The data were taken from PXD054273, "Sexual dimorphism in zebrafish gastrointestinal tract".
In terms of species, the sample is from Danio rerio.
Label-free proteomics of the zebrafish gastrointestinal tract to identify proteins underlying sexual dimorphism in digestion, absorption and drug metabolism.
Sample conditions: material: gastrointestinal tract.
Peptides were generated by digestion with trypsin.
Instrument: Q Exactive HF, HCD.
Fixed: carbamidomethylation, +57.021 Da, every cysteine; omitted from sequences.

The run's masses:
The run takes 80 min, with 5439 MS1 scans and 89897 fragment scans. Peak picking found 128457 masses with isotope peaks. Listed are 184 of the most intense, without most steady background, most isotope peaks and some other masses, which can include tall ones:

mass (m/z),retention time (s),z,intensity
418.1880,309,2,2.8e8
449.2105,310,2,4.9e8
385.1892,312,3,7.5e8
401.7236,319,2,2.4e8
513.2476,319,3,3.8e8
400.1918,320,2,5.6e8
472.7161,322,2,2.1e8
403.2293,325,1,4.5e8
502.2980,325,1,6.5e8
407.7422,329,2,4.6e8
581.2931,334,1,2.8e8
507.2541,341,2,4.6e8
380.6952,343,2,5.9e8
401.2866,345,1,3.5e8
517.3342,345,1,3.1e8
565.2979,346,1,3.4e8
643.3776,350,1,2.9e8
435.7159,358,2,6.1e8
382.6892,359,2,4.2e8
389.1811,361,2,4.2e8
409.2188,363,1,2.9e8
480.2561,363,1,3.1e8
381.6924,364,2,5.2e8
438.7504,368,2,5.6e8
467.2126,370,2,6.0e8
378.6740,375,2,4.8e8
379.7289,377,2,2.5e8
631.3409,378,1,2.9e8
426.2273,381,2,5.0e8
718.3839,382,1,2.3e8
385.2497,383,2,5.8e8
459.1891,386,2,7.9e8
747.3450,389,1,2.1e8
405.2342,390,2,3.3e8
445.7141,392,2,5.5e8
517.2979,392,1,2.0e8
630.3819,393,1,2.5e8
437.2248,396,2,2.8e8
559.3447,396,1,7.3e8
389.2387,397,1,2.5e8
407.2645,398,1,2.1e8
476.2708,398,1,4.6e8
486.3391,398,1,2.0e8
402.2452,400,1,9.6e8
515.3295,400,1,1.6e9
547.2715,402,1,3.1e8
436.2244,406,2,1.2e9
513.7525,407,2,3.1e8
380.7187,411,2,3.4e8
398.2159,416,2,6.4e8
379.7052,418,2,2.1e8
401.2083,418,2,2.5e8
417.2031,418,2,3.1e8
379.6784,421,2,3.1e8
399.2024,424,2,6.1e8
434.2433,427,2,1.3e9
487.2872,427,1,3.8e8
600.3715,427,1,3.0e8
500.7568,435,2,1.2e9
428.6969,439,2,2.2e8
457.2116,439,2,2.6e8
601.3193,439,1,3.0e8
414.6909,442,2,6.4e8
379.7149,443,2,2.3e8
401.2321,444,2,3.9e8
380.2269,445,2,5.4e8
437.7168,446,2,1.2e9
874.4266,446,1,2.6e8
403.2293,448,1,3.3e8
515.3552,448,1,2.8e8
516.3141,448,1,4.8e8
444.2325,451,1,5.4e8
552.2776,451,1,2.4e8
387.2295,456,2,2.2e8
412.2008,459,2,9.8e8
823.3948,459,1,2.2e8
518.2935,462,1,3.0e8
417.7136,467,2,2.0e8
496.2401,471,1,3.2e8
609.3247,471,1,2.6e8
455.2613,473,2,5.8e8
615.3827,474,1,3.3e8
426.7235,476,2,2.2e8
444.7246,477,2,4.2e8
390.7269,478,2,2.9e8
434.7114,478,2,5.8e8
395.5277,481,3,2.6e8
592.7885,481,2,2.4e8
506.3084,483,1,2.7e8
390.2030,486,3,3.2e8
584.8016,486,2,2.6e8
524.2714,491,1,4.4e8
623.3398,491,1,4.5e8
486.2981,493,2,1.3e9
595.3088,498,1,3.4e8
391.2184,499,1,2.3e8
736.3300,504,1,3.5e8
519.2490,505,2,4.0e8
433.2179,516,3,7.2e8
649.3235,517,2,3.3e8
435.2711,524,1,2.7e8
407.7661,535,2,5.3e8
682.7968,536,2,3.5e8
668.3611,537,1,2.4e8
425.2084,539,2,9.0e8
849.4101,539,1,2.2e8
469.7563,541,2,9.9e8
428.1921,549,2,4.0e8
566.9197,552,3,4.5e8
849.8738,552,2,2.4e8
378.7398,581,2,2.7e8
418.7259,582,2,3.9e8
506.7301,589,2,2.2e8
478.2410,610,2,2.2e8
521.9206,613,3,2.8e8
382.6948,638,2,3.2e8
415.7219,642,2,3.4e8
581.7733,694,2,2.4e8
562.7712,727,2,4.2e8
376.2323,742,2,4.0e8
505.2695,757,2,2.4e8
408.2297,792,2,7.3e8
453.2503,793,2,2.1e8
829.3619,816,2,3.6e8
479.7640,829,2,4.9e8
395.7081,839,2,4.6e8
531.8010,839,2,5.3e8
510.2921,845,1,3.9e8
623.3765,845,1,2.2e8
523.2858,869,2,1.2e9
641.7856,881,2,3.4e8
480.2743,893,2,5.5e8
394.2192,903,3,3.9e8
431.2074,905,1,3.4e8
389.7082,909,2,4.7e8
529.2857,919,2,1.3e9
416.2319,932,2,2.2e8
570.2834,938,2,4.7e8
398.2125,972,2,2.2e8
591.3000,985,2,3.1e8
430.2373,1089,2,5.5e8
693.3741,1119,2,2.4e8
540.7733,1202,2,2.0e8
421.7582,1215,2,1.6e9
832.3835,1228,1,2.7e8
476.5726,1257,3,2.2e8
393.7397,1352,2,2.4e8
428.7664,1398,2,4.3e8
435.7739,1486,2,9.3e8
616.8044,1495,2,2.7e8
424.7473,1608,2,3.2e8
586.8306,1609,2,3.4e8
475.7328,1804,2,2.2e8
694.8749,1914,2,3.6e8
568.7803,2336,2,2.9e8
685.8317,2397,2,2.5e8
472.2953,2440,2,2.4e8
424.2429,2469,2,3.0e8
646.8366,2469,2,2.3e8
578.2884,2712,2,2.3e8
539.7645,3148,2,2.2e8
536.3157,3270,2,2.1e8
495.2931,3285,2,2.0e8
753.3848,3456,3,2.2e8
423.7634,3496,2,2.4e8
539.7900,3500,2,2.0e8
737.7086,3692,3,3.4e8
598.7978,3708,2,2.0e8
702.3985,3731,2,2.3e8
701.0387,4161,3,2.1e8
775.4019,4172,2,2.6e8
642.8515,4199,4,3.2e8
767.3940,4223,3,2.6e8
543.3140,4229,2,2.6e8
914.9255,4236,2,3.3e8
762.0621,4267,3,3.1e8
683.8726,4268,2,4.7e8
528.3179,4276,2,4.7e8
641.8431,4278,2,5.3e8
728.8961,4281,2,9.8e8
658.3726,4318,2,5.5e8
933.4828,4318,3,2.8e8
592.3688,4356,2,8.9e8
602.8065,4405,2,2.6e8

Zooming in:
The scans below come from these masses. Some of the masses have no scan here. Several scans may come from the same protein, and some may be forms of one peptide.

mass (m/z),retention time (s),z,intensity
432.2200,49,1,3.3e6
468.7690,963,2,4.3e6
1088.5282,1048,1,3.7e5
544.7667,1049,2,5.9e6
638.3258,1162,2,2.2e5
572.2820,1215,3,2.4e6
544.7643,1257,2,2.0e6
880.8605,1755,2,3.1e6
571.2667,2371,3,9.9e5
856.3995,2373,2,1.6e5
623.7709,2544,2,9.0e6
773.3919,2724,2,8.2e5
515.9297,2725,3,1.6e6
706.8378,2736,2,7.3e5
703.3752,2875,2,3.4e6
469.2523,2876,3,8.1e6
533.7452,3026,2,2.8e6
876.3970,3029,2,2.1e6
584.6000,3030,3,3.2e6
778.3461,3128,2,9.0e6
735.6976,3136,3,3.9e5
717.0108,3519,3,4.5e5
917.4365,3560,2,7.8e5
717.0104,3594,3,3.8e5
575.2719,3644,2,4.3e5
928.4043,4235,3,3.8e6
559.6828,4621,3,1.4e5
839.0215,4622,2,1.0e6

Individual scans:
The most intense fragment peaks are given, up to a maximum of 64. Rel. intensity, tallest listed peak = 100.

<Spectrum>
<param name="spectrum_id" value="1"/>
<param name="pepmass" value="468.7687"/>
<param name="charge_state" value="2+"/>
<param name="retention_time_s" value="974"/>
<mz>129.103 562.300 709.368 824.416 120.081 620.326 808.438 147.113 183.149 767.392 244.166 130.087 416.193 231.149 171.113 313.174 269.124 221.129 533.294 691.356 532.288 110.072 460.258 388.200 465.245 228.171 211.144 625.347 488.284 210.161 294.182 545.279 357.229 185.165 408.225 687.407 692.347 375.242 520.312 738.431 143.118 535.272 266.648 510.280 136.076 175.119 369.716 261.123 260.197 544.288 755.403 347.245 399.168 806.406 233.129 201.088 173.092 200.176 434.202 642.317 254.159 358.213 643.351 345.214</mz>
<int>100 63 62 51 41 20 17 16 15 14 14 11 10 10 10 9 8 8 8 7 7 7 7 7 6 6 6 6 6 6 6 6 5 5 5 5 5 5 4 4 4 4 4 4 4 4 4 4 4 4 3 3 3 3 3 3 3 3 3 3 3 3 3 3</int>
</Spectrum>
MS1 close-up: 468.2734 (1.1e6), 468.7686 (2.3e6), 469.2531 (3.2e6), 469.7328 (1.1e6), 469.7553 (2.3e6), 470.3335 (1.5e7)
Sequence: KVFPGNFK
Estimated confidence: 0.99
Lower-ranked matches: -
Source protein: Mucin 13b, cell surface-associated (muc13b, E7F116)
Fragment assignments: y1-H2O (129.103), y5 (562.300), y6 (709.368), Imm-F (120.081), y7 (808.438), y1 (147.113), y1-NH3 (130.087), FPGN internal (416.193), b6-H2O++ (313.174), PGN internal (269.124), precursor-NH3++ (460.258), y4 (465.245), b2 (228.171), b2-NH3 (211.144), b6-H2O (625.347), b2-H2O (210.161), y2 (294.182), b3-H2O (357.229), y3 (408.225), y6-NH3 (692.347), b3 (375.242), a3 (347.245), y4++ (233.129), a2 (200.176), b3-NH3 (358.213), b6 (643.351)
Another precursor seems to contribute: IGFSSTTPK/2 at m/z 469.25, with b2 (171.113), y2 (244.166), y3 (345.214), y5 (533.294), y6 (620.326), y7 (767.392), y8 (824.416)

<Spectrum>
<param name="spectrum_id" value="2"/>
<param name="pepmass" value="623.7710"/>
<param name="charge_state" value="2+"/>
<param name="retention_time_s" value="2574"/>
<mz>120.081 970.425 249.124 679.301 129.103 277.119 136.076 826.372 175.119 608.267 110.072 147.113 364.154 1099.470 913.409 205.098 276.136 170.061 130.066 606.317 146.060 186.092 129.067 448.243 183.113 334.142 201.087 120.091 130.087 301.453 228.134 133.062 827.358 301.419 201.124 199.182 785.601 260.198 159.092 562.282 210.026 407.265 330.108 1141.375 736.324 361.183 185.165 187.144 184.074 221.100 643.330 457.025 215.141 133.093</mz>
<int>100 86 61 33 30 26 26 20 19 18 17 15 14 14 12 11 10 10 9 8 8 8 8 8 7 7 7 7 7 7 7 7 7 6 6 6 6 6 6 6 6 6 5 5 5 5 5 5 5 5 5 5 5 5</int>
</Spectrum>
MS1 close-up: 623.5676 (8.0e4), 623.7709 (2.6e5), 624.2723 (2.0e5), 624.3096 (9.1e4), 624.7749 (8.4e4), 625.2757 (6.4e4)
Sequence: FEGSFACICR
Estimated confidence: 0.99
Lower-ranked matches: -
Source protein: Mucin 13b, cell surface-associated (muc13b, E7F116)
Fragment assignments: Imm-F (120.081), y8 (970.425), a2 (249.124), y5 (679.301), b2 (277.119), y6 (826.372), y1 (175.119), y4 (608.267), y9 (1099.470), y7 (913.409), b3 (334.142)

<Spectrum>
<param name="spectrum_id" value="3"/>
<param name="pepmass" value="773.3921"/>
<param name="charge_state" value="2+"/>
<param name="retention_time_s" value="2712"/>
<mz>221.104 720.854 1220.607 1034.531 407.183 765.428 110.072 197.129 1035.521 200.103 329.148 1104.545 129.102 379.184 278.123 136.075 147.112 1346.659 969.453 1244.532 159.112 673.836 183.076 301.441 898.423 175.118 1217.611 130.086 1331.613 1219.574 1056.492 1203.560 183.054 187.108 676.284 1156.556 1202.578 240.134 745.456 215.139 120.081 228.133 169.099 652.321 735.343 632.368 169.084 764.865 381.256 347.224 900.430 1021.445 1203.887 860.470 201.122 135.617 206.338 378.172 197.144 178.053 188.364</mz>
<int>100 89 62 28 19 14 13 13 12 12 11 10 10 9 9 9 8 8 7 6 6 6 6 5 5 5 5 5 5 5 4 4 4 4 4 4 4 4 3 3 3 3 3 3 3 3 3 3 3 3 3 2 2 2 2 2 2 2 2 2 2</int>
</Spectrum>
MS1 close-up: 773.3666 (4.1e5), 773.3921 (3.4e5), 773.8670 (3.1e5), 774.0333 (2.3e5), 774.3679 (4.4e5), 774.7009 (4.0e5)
Sequence: AQEIEDDLRESLK
Estimated confidence: 0.90
Lower-ranked matches: -
Source protein: Mucin 13b, cell surface-associated (muc13b, E7F116)
Fragment assignments: b2 (200.103), b3 (329.148), y9 (1104.545), y1-H2O (129.102), y1 (147.112), y11 (1346.659), y11++ (673.836), b2-NH3 (183.076), y10 (1217.611), y1-NH3 (130.086), y6 (745.456), y5 (632.368), precursor-NH3++ (764.865), y3 (347.224), y7 (860.470)

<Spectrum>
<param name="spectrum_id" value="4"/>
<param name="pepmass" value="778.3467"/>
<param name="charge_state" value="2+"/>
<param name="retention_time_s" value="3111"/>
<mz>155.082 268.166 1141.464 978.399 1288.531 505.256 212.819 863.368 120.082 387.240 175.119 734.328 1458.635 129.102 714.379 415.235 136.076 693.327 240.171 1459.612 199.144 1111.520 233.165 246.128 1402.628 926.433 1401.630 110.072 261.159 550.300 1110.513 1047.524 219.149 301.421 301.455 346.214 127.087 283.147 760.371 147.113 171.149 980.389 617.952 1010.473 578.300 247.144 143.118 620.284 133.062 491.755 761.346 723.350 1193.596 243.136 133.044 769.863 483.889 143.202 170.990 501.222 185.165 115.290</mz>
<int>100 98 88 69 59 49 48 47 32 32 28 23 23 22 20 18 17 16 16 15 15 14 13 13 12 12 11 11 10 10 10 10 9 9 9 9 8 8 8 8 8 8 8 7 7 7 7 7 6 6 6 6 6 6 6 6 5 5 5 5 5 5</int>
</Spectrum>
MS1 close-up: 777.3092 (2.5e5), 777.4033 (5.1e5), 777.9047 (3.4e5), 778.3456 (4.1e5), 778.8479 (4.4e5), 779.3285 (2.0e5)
Sequence: PGLFYDENDGCIR
Estimated confidence: 0.99
Lower-ranked matches: -
Source protein: Mucin 13b, cell surface-associated (muc13b, E7F116)
Fragment assignments: b2 (155.082), b3 (268.166), y9 (1141.464), y8 (978.399), y10 (1288.531), y4 (505.256), y7 (863.368), Imm-F (120.082), a4 (387.240), y1 (175.119), y6 (734.328), y12 (1458.635), b4 (415.235), Imm-Y (136.076), b6 (693.327), a3 (240.171), LF-CO internal (233.165), LF internal (261.159), a5 (550.300), a2 (127.087), b5 (578.300), y5 (620.284), Imm-C(cam) (133.044)

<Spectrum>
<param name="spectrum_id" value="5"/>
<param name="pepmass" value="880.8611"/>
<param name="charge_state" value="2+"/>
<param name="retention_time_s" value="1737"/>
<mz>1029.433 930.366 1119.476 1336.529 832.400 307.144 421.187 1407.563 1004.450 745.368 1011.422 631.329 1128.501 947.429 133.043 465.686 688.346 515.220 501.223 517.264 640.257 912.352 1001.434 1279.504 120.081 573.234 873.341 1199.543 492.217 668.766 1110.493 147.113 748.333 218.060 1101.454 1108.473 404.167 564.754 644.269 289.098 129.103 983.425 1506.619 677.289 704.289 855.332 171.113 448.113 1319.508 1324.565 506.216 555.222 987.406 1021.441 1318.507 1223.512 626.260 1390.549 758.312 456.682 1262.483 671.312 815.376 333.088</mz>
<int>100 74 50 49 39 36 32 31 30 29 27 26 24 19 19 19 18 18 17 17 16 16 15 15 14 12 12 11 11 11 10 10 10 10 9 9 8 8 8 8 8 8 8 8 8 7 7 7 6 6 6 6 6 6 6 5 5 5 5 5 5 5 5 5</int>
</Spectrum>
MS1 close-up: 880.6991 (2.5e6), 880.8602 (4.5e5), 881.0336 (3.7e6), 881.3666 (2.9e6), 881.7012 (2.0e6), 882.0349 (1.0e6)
Sequence: SDFSTDSCIACPSGEK
Estimated confidence: 0.90
Lower-ranked matches: -
Source protein: Mucin 13b, cell surface-associated (muc13b, E7F116)
Fragment assignments: Imm-C(cam) (133.043), y5 (517.264), Imm-F (120.081), y1 (147.113), y7 (748.333), y10 (1108.473), y1-H2O (129.103), y6 (677.289), y12 (1324.565), y9 (1021.441), y11 (1223.512)

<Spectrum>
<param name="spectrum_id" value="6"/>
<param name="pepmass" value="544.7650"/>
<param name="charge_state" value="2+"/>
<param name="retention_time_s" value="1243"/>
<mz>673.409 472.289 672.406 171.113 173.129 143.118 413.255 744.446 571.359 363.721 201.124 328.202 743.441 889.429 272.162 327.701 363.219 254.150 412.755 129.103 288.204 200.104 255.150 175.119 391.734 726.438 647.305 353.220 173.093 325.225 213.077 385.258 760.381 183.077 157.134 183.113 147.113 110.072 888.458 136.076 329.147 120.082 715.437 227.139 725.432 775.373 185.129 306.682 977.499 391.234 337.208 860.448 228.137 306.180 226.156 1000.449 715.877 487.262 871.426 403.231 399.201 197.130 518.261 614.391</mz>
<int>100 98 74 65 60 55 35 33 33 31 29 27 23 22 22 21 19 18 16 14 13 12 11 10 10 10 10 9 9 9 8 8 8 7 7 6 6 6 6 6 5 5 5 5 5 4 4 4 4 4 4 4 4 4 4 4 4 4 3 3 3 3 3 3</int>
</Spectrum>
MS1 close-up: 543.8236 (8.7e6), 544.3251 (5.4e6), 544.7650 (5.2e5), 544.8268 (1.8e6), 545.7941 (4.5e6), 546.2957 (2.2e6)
Relative to scan 3, this peptide measures about 457.25 Da lighter. Recurring here: that scan's b2 and b3. Shifted by that mass: scan 3's y5 to 175.119 (y1 here), y6 to 288.204 (y2 here), y9 to 647.305 (y5 here).
Sequence: AQEIEDDLR
Estimated confidence: 0.90
Lower-ranked matches: -
Source protein: Mucin 13b, cell surface-associated (muc13b, E7F116)
Fragment assignments: y7 (889.429), y2 (288.204), b2 (200.104), y1 (175.119), y5 (647.305), y6 (760.381), b2-NH3 (183.077), b3 (329.147), y7-H2O (871.426), y3 (403.231), y4 (518.261)

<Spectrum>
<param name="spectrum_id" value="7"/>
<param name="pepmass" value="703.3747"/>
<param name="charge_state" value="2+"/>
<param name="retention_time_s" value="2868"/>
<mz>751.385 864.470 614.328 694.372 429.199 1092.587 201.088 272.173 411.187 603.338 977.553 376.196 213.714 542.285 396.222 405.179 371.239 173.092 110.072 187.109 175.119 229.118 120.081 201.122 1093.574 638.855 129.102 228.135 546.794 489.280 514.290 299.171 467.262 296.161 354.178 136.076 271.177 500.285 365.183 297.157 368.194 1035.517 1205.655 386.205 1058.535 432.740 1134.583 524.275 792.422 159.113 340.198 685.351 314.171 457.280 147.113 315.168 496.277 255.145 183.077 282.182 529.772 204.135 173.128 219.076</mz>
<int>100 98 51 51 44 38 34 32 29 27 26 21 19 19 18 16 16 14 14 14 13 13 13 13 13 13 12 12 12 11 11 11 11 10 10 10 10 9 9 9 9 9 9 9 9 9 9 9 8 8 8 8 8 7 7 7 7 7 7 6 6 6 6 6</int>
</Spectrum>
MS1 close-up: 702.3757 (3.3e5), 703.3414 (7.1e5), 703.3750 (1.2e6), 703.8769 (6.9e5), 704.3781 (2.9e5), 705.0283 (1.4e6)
Sequence: EALDILHNEVPR
Estimated confidence: 0.99
Lower-ranked matches: -
Source protein: Phospholipase B1, membrane-associated isoform X1 (plb1, A0AC58HRP9)
Fragment assignments: y6 (751.385), y7 (864.470), y5 (614.328), precursor-H2O++ (694.372), b4 (429.199), y9 (1092.587), b2 (201.088), y2 (272.173), b4-H2O (411.187), y10++ (603.338), y8 (977.553), y6++ (376.196), b5 (542.285), y3 (371.239), a2 (173.092), Imm-H (110.072), y1 (175.119), LD internal (229.118), LD-CO internal (201.122), y11++ (638.855), y9++ (546.794), y8++ (489.280), a5 (514.290), b3-H2O (296.161), y4 (500.285), b9 (1035.517), y10 (1205.655), y7++ (432.740), b10 (1134.583), b5-H2O (524.275), b7 (792.422), b3 (314.171), y2-NH3 (255.145), b2-H2O (183.077)

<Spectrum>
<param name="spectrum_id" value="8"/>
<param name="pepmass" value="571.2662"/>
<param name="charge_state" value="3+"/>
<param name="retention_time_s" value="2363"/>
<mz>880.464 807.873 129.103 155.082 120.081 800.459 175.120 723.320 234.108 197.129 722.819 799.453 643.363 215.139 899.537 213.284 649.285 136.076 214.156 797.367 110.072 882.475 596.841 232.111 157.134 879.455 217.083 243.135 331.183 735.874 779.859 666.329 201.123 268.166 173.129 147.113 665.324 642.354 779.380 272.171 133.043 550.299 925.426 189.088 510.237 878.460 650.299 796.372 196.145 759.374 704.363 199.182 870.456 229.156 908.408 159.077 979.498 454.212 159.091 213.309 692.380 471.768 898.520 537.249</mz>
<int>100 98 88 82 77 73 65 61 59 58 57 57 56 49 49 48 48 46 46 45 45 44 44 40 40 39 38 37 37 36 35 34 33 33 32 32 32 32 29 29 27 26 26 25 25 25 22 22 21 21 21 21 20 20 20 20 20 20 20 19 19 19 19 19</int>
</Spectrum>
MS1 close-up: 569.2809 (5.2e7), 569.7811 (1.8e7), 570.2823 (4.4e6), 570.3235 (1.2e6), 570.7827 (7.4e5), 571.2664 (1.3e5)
Relative to scan 4, this peptide measures about 156.10 Da heavier. Shared peaks include scan 4's b2, b3 and y1.
Sequence: PGLFYDENDGCIRR
Estimated confidence: 0.99
Lower-ranked matches: -
Source protein: Mucin 13b, cell surface-associated (muc13b, E7F116)
Fragment assignments: y13++ (807.873), b2 (155.082), Imm-F (120.081), y1 (175.120), y11++ M+1 (723.320), y11++ (722.819), y10++ (649.285), Imm-Y (136.076), y5++ (331.183), b3 (268.166), Imm-C(cam) (133.043), y8++ (510.237)

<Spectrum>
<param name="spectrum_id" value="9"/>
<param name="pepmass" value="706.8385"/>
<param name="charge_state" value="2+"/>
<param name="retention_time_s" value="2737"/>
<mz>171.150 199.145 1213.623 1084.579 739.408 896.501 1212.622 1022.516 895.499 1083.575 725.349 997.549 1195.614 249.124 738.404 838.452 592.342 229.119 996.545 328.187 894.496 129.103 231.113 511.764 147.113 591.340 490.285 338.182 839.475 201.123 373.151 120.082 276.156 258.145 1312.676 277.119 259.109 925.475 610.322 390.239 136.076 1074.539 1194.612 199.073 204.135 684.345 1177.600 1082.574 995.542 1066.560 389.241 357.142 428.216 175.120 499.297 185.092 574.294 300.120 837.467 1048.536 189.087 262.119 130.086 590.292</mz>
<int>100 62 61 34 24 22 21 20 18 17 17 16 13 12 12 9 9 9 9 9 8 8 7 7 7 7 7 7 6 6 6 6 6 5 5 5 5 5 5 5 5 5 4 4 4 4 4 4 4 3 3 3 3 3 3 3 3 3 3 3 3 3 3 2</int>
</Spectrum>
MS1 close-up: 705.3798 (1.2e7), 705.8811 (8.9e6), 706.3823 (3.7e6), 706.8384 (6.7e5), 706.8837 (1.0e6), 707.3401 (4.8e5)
Sequence: EFNPSIN[Deamidated]GYSVGK
Estimated confidence: 0.99
Lower-ranked matches: -
Source protein: Phospholipase B1, membrane-associated isoform X1 (plb1, A0AC58HRP9)
Fragment assignments: y10 (1022.516), y7 (725.349), a2 (249.124), y1-H2O (129.103), y10++ (511.764), y1 (147.113), b3-H2O (373.151), Imm-F (120.082), b2 (277.119), b2-H2O (259.109), y9 (925.475), y6 (610.322), y4 (390.239), Imm-Y (136.076), y2 (204.135), y1-NH3 (130.086)

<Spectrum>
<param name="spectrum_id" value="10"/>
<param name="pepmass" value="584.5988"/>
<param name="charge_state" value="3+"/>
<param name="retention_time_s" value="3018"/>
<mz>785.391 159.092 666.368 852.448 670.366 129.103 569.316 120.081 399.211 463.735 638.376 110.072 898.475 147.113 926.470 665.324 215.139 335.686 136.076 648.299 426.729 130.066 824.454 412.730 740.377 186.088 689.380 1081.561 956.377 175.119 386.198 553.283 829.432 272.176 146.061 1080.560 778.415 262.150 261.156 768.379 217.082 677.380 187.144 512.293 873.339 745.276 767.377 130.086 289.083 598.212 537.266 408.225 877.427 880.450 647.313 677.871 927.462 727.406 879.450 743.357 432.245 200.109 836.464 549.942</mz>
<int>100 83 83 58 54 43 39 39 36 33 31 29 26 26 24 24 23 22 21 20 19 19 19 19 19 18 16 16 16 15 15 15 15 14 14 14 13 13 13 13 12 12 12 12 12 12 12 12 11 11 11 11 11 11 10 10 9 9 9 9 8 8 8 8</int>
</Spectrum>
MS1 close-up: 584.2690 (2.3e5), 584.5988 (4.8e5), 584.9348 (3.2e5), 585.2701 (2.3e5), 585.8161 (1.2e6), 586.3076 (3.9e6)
Sequence: DESHEFQTLQEFNK
Estimated confidence: 0.99
Lower-ranked matches: -
Source protein: Phospholipase B1, membrane-associated isoform X1 (plb1, A0AC58HRP9)
Fragment assignments: y1-H2O (129.103), Imm-F (120.081), Imm-H (110.072), y1 (147.113), y5 (665.324), y5-NH3 (648.299), b8-H2O (956.377), y6 (778.415), y2 (261.156), a2 (217.082), b7 (873.339), b6 (745.276), y1-NH3 (130.086), b5 (598.212), y4 (537.266), y3 (408.225), y5-H2O (647.313), y7 (879.450)

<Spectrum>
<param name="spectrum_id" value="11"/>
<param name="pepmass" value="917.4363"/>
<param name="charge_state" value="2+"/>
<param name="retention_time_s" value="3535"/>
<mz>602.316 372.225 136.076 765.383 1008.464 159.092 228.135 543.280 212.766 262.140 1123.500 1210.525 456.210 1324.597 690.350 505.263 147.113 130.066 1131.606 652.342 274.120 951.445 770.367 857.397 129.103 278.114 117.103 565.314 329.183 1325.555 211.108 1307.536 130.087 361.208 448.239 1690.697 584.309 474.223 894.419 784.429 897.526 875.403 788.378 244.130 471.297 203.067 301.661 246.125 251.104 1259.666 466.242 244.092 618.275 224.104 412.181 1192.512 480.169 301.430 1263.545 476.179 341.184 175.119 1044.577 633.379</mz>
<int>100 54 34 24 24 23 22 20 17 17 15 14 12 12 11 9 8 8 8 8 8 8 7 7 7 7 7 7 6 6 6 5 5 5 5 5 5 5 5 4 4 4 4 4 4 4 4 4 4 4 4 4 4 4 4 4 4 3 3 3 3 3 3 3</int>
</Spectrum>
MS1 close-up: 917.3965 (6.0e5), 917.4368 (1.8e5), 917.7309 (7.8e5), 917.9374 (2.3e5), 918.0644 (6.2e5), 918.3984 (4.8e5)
Sequence: GDEDSAQSFLNQAVPGAK
Estimated confidence: 0.90
Lower-ranked matches: -
Source protein: Phospholipase B1, membrane-associated isoform X1 (plb1, A0AC58HRP9)
Fragment assignments: y4 (372.225), y1 (147.113), y11 (1131.606), y1-H2O (129.103), y1-NH3 (130.087), y8 (784.429), y9 (897.526), y5 (471.297), y12 (1259.666), y10 (1044.577)
Another precursor seems to contribute: VQTSSDGLSWSDYNSDGGEYPGSVDK/3 at m/z 917.40, with b2 (228.135), y2 (262.140), b3 (329.183), y3 (361.208), y4 (448.239), y5 (505.263), y6 (602.316), b6 (618.275), b8 (788.378), y8 (894.419), y9 (951.445), y10 (1008.464), y12 (1210.525), b12 (1263.545)

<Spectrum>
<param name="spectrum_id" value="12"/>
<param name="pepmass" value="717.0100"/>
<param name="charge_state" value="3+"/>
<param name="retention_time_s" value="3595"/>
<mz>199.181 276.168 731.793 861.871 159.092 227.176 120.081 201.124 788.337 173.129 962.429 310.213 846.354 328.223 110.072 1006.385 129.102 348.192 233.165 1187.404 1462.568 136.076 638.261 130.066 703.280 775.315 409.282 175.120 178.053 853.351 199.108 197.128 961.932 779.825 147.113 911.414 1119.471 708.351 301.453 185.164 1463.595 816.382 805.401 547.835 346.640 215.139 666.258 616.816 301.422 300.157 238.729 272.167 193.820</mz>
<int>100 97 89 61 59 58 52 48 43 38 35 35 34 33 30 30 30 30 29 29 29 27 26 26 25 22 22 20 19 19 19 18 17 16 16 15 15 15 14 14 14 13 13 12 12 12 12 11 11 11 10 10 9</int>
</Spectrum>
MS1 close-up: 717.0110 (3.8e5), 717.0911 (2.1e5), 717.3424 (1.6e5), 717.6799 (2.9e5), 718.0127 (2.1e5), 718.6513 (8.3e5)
Sequence: IITVFIGGNDLCAHCSDTR
Estimated confidence: 0.99
Lower-ranked matches: -
Source protein: Phospholipase B1, membrane-associated isoform X1 (plb1, A0AC58HRP9)
Fragment assignments: a2 (199.181), y2 (276.168), y13++ (731.793), y15++ (861.871), b2 (227.176), Imm-F (120.081), TV internal (201.124), y14++ (788.337), TV-CO internal (173.129), y17++ M+1 (962.429), b3-H2O (310.213), y7 (846.354), b3 (328.223), Imm-H (110.072), y8 (1006.385), TVF internal (348.192), y13 (1462.568), y5 (638.261), y12++ (703.280), y6 (775.315), b4-H2O (409.282), y1 (175.120), y15-NH3++ (853.351), IT-H2O internal (197.128), y17++ (961.932), y14-NH3++ (779.825), y16++ (911.414), y9 (1119.471), IT internal (215.139), y11-NH3++ (666.258)

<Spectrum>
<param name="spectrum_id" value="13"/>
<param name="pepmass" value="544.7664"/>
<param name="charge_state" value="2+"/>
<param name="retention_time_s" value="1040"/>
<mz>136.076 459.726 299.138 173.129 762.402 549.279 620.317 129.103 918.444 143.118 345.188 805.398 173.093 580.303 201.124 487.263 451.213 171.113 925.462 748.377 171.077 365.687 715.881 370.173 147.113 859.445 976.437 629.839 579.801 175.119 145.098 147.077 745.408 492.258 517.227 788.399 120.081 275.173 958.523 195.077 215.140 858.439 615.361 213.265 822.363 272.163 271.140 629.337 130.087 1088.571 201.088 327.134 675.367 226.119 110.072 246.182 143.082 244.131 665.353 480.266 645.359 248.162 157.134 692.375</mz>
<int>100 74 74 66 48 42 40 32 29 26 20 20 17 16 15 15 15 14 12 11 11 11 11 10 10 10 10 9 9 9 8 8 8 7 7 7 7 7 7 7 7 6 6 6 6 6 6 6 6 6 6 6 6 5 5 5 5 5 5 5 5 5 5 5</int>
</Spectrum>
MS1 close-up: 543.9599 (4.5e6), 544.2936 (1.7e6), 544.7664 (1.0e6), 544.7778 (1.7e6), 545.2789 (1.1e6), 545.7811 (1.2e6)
Sequence: YYSSDNIVK
Estimated confidence: 0.85
Lower-ranked matches: -
Source protein: Phospholipase B1, membrane-associated isoform X1 (plb1, A0AC58HRP9)
Fragment assignments: Imm-Y (136.076), a2 (299.138), y7 (762.402), y1-H2O (129.103), y8 (925.462), y1 (147.113), y1-NH3 (130.087), b2 (327.134), y6 (675.367), y2 (246.182)

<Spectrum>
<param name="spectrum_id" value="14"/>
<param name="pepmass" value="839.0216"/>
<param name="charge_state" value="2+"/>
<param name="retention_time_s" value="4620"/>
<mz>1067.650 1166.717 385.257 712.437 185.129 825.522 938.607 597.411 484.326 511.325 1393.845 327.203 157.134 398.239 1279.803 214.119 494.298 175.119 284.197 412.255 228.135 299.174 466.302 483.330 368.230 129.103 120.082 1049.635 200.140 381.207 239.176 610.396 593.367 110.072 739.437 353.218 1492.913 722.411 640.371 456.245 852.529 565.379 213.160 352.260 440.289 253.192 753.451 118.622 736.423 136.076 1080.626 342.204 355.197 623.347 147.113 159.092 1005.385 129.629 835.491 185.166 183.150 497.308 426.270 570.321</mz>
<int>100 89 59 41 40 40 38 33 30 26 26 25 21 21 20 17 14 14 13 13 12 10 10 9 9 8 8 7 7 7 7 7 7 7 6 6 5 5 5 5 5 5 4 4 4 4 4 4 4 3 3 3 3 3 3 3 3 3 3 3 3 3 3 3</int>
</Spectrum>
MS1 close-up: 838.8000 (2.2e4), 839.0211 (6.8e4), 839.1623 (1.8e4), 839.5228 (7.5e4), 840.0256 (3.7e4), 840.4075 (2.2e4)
Sequence: ALVNLVELLDIVPLR
Estimated confidence: 0.99
Lower-ranked matches: -
Source protein: Phospholipase B1, membrane-associated isoform X1 (plb1, A0AC58HRP9)
Fragment assignments: y9 (1067.650), y10 (1166.717), y3 (385.257), y6 (712.437), b2 (185.129), y7 (825.522), y8 (938.607), y5 (597.411), y4 (484.326), b5 (511.325), y12 (1393.845), LVN internal (327.203), a2 (157.134), b4 (398.239), y11 (1279.803), VN internal (214.119), b5-NH3 (494.298), y1 (175.119), b3 (284.197), NL internal (228.135), a5 (483.330), y3-NH3 (368.230), y9-H2O (1049.635), NL-CO internal (200.140), b6 (610.396), b6-NH3 (593.367), b7 (739.437), y13 (1492.913), b7-NH3 (722.411), NLVE internal (456.245), b8 (852.529), LV internal (213.160), LVNL internal (440.289), b10 (1080.626), LVE internal (342.204), b8-NH3 (835.491), LV-CO internal (185.166), VNLV internal (426.270)

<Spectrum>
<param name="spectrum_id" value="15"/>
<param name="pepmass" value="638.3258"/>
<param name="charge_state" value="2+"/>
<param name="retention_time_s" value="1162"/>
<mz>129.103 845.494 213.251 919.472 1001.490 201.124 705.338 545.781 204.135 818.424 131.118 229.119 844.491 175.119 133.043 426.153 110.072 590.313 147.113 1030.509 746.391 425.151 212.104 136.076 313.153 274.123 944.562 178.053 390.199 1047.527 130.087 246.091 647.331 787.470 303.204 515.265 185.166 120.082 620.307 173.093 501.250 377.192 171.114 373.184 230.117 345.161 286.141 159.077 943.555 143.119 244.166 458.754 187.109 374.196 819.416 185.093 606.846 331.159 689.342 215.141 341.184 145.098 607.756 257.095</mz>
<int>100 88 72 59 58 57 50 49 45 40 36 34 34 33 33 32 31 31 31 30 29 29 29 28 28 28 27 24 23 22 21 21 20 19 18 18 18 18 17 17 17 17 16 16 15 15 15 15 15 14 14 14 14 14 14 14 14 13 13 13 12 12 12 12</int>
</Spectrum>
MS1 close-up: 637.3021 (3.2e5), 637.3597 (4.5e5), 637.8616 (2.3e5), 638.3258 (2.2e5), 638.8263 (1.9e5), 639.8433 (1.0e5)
Sequence: VEQTLDSLNEK
Estimated confidence: 0.99
Lower-ranked matches: -
Source protein: Phospholipase B1, membrane-associated isoform X1 (plb1, A0AC58HRP9)
Fragment assignments: y1-H2O (129.103), y8 (919.472), a2 (201.124), y6 (705.338), y7 (818.424), b2 (229.119), y5 (590.313), y1 (147.113), y9-NH3 (1030.509), y3 (390.199), y9 (1047.527), y1-NH3 (130.087), y9-H2O++ (515.265)

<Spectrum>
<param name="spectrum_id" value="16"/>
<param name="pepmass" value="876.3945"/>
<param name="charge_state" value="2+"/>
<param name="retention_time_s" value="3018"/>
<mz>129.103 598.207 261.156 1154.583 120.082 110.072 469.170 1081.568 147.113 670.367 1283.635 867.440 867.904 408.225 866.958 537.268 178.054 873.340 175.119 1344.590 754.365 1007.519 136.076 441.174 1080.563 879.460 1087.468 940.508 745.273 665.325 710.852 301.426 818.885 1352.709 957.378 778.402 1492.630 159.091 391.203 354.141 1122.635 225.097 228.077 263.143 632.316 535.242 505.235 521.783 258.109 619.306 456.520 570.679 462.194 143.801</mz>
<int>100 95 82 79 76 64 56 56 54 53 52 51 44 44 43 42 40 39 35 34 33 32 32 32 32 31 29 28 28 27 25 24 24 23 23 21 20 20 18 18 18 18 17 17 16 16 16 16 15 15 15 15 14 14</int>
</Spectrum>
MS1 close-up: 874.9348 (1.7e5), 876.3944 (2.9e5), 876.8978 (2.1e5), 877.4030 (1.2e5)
The same neutral mass as scan 10, at another charge and at about the same time. Shared peaks include scan 10's b7, y1, y2, y3, y4, y5, y6 and y7.
Sequence: DESHEFQTLQEFNK
Estimated confidence: 0.99
Lower-ranked matches: -
Source protein: Phospholipase B1, membrane-associated isoform X1 (plb1, A0AC58HRP9)
Fragment assignments: y1-H2O (129.103), b5 (598.207), y2 (261.156), y9 (1154.583), Imm-F (120.082), Imm-H (110.072), b4 (469.170), y1 (147.113), y10 (1283.635), y3 (408.225), y4 (537.268), b7 (873.340), b11 (1344.590), y12++ (754.365), y8 (1007.519), a4 (441.174), y7 (879.460), b9 (1087.468), b6 (745.273), y5 (665.325), y11++ (710.852), y13++ (818.885), y6 (778.402), y3-NH3 (391.203), ESH internal (354.141), SH internal (225.097), b9-H2O++ (535.242), QE internal (258.109)

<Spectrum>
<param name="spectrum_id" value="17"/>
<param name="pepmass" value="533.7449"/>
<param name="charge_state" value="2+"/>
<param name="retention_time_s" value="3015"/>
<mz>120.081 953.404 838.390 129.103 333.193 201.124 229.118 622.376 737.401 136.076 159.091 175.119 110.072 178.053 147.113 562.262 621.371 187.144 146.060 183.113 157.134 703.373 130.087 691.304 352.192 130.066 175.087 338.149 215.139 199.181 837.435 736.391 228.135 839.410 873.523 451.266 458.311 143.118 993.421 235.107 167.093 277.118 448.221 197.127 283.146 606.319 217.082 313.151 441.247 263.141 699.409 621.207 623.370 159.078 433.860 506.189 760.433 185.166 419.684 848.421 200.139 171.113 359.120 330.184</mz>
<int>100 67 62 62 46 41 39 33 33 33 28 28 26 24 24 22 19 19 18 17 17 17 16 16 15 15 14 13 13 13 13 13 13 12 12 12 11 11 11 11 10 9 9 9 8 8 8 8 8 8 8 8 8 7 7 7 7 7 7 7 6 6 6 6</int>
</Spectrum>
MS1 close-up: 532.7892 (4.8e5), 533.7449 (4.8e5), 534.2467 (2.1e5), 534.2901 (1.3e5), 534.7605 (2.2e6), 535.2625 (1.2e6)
Sequence: IDFENDWK
Estimated confidence: 0.99
Lower-ranked matches: -
Source protein: Phospholipase B1, membrane-associated isoform X1 (plb1, A0AC58HRP9)
Fragment assignments: Imm-F (120.081), y7 (953.404), y1-H2O (129.103), y2 (333.193), a2 (201.124), b2 (229.118), Imm-W (159.091), y1 (147.113), y4 (562.262), y1-NH3 (130.087), y5 (691.304), FE internal (277.118), y3 (448.221), DFEN internal (506.189), y6++ (419.684), END internal (359.120)

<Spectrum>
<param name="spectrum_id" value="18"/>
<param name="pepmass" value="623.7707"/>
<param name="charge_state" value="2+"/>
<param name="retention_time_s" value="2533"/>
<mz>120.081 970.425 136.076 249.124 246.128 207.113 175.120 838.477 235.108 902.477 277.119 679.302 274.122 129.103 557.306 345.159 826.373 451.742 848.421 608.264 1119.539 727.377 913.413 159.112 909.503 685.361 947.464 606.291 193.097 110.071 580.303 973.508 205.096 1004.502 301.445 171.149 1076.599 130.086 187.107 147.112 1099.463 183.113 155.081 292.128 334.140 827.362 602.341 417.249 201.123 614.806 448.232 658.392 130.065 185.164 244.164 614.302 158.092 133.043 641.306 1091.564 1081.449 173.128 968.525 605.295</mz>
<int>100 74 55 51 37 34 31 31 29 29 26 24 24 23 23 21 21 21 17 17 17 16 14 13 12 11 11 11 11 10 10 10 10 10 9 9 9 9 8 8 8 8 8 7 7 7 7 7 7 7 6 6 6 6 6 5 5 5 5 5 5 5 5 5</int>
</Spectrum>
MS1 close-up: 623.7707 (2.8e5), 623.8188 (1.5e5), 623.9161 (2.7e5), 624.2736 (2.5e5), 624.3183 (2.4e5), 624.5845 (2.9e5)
The same precursor as scan 2. Recurring here: that scan's b3, y1, y4, y5, y6, y7, y8 and y9.
Sequence: FEGSFACICR
Estimated confidence: 0.99
Lower-ranked matches: -
Source protein: Mucin 13b, cell surface-associated (muc13b, E7F116)
Fragment assignments: Imm-F (120.081), y8 (970.425), a2 (249.124), y1 (175.120), b2 (277.119), y5 (679.302), ACI internal (345.159), y6 (826.373), y4 (608.264), y7 (913.413), y9 (1099.463), GSF internal (292.128), b3 (334.140), y3 (448.232), y1-NH3 (158.092), Imm-C(cam) (133.043), y9-H2O (1081.449)

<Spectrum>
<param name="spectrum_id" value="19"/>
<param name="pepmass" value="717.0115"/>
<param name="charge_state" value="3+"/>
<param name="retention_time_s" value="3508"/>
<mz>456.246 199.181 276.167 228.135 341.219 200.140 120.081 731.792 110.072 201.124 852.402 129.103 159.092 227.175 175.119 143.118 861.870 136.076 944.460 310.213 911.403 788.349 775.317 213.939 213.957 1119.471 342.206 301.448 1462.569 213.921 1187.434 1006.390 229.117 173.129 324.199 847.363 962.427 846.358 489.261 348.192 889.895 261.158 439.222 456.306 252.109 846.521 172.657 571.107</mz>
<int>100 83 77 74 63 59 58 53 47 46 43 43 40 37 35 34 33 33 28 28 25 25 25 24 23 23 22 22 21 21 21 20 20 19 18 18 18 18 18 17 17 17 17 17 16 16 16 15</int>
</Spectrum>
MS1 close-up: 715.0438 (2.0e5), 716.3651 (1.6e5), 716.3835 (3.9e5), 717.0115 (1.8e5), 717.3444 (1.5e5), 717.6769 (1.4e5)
Same precursor as scan 12. Shared peaks include scan 12's y7, y8, y9, y13, y13++, y14++, y15++ and y16++.
Sequence: IITVFIGGNDLCAHCSDTR
Estimated confidence: 0.99
Lower-ranked matches: -
Source protein: Phospholipase B1, membrane-associated isoform X1 (plb1, A0AC58HRP9)
Fragment assignments: a2 (199.181), y2 (276.167), IGG internal (228.135), Imm-F (120.081), y13++ (731.792), Imm-H (110.072), b2 (227.175), y1 (175.119), y15++ (861.870), b3-H2O (310.213), y16++ (911.403), y14++ (788.349), y6 (775.317), y9 (1119.471), y13 (1462.569), y8 (1006.390), y7 M+1 (847.363), y7 (846.358), TVF internal (348.192)

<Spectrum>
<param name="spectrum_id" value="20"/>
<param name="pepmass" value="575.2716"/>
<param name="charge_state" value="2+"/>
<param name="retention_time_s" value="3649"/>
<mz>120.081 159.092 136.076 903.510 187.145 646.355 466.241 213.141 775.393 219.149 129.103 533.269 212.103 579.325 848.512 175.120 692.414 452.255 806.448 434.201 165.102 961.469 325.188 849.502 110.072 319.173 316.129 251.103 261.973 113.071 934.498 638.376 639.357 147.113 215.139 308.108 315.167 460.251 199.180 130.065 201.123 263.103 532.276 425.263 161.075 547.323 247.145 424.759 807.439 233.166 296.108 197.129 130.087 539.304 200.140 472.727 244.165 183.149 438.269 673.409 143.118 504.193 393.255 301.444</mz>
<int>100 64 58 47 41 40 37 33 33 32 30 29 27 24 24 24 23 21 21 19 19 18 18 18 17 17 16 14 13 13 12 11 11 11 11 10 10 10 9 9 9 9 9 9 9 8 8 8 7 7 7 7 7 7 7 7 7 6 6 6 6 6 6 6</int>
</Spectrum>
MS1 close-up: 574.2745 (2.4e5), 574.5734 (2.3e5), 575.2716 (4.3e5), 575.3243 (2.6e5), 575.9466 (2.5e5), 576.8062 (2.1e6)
Sequence: GMWELVDSGR
Estimated confidence: 0.99
Lower-ranked matches: -
Source protein: Phospholipase B1, membrane-associated isoform X1 (plb1, A0AC58HRP9)
Fragment assignments: Imm-W (159.092), y6 (646.355), y7 (775.393), y5 (533.269), y1 (175.120), y4 (434.201), y8 (961.469), y3 (319.173), y6-NH3++ (315.167), a2 (161.075), y8-NH3++ (472.727), b4 (504.193)

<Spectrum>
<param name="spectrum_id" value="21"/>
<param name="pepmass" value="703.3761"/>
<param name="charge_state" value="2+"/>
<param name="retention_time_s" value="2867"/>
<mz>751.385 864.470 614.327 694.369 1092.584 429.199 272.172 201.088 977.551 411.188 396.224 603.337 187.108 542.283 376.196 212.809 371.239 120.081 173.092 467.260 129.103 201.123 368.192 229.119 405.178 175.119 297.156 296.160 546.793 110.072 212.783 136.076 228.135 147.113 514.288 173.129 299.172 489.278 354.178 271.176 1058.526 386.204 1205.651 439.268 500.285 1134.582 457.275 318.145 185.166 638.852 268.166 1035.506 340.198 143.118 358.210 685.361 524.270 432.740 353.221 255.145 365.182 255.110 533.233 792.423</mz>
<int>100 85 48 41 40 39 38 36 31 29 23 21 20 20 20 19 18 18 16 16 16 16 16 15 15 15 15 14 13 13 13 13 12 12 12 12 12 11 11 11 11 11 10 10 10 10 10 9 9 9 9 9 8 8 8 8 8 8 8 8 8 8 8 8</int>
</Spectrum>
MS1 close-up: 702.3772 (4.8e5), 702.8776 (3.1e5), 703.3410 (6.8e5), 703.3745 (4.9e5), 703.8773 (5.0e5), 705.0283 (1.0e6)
Same precursor as scan 7 and at about the same time. The peaks in common include that scan's y7++, y8, y8++, y9, y9++, y10, y10++ and y11++.
Sequence: EALDILHNEVPR
Estimated confidence: 0.99
Lower-ranked matches: -
Source protein: Phospholipase B1, membrane-associated isoform X1 (plb1, A0AC58HRP9)
Fragment assignments: y6 (751.385), y7 (864.470), y5 (614.327), precursor-H2O++ (694.369), y9 (1092.584), b4 (429.199), y2 (272.172), b2 (201.088), y8 (977.551), b4-H2O (411.188), y10++ (603.337), b5 (542.283), y6++ (376.196), y3 (371.239), a2 (173.092), LD-CO internal (201.123), LD internal (229.119), y1 (175.119), b3-H2O (296.160), y9++ (546.793), Imm-H (110.072), a5 (514.288), y8++ (489.278), y10 (1205.651), y4 (500.285), b10 (1134.582), y11++ (638.852), b9 (1035.506), b5-H2O (524.270), y7++ (432.740), y2-NH3 (255.145), b7 (792.423)

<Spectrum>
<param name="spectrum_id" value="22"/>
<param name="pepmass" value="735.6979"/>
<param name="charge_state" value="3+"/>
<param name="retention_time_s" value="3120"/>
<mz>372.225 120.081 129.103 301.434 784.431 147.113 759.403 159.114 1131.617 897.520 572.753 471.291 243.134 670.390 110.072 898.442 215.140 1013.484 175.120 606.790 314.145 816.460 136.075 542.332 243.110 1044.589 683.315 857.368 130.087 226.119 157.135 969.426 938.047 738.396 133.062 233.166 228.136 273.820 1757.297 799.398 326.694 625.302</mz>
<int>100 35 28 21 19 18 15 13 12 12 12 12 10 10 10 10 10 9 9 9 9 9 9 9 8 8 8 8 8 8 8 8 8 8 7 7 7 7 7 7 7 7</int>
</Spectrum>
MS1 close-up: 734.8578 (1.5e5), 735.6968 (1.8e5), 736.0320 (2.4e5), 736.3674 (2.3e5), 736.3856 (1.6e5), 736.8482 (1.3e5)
Compared with scan 11, this peptide measures about 371.21 Da heavier. Shared peaks include that scan's y1, y5, y8, y9, y10 and y11.
Sequence: SVGKGDEDSAQSFLNQAVPGAK
Estimated confidence: 0.90
Lower-ranked matches: -
Source protein: Phospholipase B1, membrane-associated isoform X1 (plb1, A0AC58HRP9)
Fragment assignments: b4 (372.225), Imm-F (120.081), y1-H2O (129.103), y8 (784.431), y1 (147.113), a2 (159.114), y11 (1131.617), y9 (897.520), y5 (471.291), y7 (670.390), NQA internal (314.145), y6 (542.332), NQ internal (243.110), y10 (1044.589), b9-H2O (857.368), y1-NH3 (130.087), b3-H2O (226.119), LN internal (228.136)

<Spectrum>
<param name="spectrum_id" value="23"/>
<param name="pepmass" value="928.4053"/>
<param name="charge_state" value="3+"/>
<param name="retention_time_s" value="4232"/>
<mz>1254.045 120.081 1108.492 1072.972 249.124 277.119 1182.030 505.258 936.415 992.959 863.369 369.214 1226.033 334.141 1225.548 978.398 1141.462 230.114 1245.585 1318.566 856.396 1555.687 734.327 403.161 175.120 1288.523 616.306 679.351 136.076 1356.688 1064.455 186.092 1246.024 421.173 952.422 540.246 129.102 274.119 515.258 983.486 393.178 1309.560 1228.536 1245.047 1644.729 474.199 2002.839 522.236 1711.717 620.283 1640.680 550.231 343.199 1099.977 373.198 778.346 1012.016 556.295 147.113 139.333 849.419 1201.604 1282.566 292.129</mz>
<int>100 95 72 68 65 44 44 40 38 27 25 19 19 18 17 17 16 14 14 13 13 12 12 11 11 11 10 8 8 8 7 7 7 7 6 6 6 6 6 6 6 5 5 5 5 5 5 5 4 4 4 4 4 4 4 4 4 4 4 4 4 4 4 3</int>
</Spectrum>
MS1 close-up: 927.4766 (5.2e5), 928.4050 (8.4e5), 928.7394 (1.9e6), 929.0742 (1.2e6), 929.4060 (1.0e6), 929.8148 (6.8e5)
Compared with scan 4, this peptide measures about 1227.52 Da heavier. The peaks in common include that scan's y1, y4, y5, y6, y7, y8, y9 and y10.
Sequence: FEGSFACICRPGLFYDENDGCIR
Estimated confidence: 0.99
Lower-ranked matches: -
Source protein: Mucin 13b, cell surface-associated (muc13b, E7F116)
Fragment assignments: y21++ (1254.045), Imm-F (120.081), y18++ (1108.492), y17++ (1072.972), a2 (249.124), b2 (277.119), y19++ (1182.030), y4 (505.258), y15++ (936.415), y16++ (992.959), y7 (863.369), b3 (334.141), y20++ (1225.548), y8 (978.398), y9 (1141.462), y22++ (1318.566), y14++ (856.396), y13 (1555.687), y6 (734.327), b4-H2O (403.161), y1 (175.120), y10 (1288.523), Imm-Y (136.076), y17-NH3++ (1064.455), b4 (421.173), b16-NH3++ (952.422), GSF-H2O internal (274.119), a4 (393.178), y22-H2O++ (1309.560), b10 (1228.536), y21-H2O++ (1245.047), y5 (620.283), b5-H2O (550.231), y18-NH3++ (1099.977), y13++ (778.346), GSF internal (292.129)

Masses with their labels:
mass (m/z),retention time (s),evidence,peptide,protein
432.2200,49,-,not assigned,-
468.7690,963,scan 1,KVFPGNFK,muc13b
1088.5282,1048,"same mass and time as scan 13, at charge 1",YYSSDNIVK,plb1
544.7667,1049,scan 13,YYSSDNIVK,plb1
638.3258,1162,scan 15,VEQTLDSLNEK,plb1
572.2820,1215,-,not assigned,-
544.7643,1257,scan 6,AQEIEDDLR,muc13b
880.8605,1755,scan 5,SDFSTDSCIACPSGEK,muc13b
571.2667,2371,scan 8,PGLFYDENDGCIRR,muc13b
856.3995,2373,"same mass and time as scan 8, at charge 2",PGLFYDENDGCIRR,muc13b
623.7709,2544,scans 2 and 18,FEGSFACICR,muc13b
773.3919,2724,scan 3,AQEIEDDLRESLK,muc13b
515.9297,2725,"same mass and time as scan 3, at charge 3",AQEIEDDLRESLK,muc13b
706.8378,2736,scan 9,EFNPSIN[Deamidated]GYSVGK,plb1
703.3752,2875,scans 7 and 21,EALDILHNEVPR,plb1
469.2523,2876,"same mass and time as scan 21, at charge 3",EALDILHNEVPR,plb1
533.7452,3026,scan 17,IDFENDWK,plb1
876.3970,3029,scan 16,DESHEFQTLQEFNK,plb1
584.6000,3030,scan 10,DESHEFQTLQEFNK,plb1
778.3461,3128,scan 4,PGLFYDENDGCIR,muc13b
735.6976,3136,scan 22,SVGKGDEDSAQSFLNQAVPGAK,plb1
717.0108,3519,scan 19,IITVFIGGNDLCAHCSDTR,plb1
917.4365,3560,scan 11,GDEDSAQSFLNQAVPGAK,plb1
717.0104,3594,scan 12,IITVFIGGNDLCAHCSDTR,plb1
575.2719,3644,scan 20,GMWELVDSGR,plb1
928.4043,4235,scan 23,FEGSFACICRPGLFYDENDGCIR,muc13b
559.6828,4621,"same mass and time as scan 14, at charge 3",ALVNLVELLDIVPLR,plb1
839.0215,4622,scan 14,ALVNLVELLDIVPLR,plb1

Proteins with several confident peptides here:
- Scans 1, 2, 3, 4, 5, 6, 8, 18 and 23: 8 peptides of Mucin 13b, cell surface-associated (muc13b, E7F116). These scans cover residues 177-208, 229-241 and 328-343 of its 506 residues.
- Scans 7, 9, 10, 11, 12, 13, 14, 15, 16, 17, 19, 20, 21 and 22: 11 peptides of Phospholipase B1, membrane-associated isoform X1 (plb1, A0AC58HRP9). These scans cover residues 148-158, 392-422, 443-478, 482-508, 535-548 and 553-562 of its 1080 residues.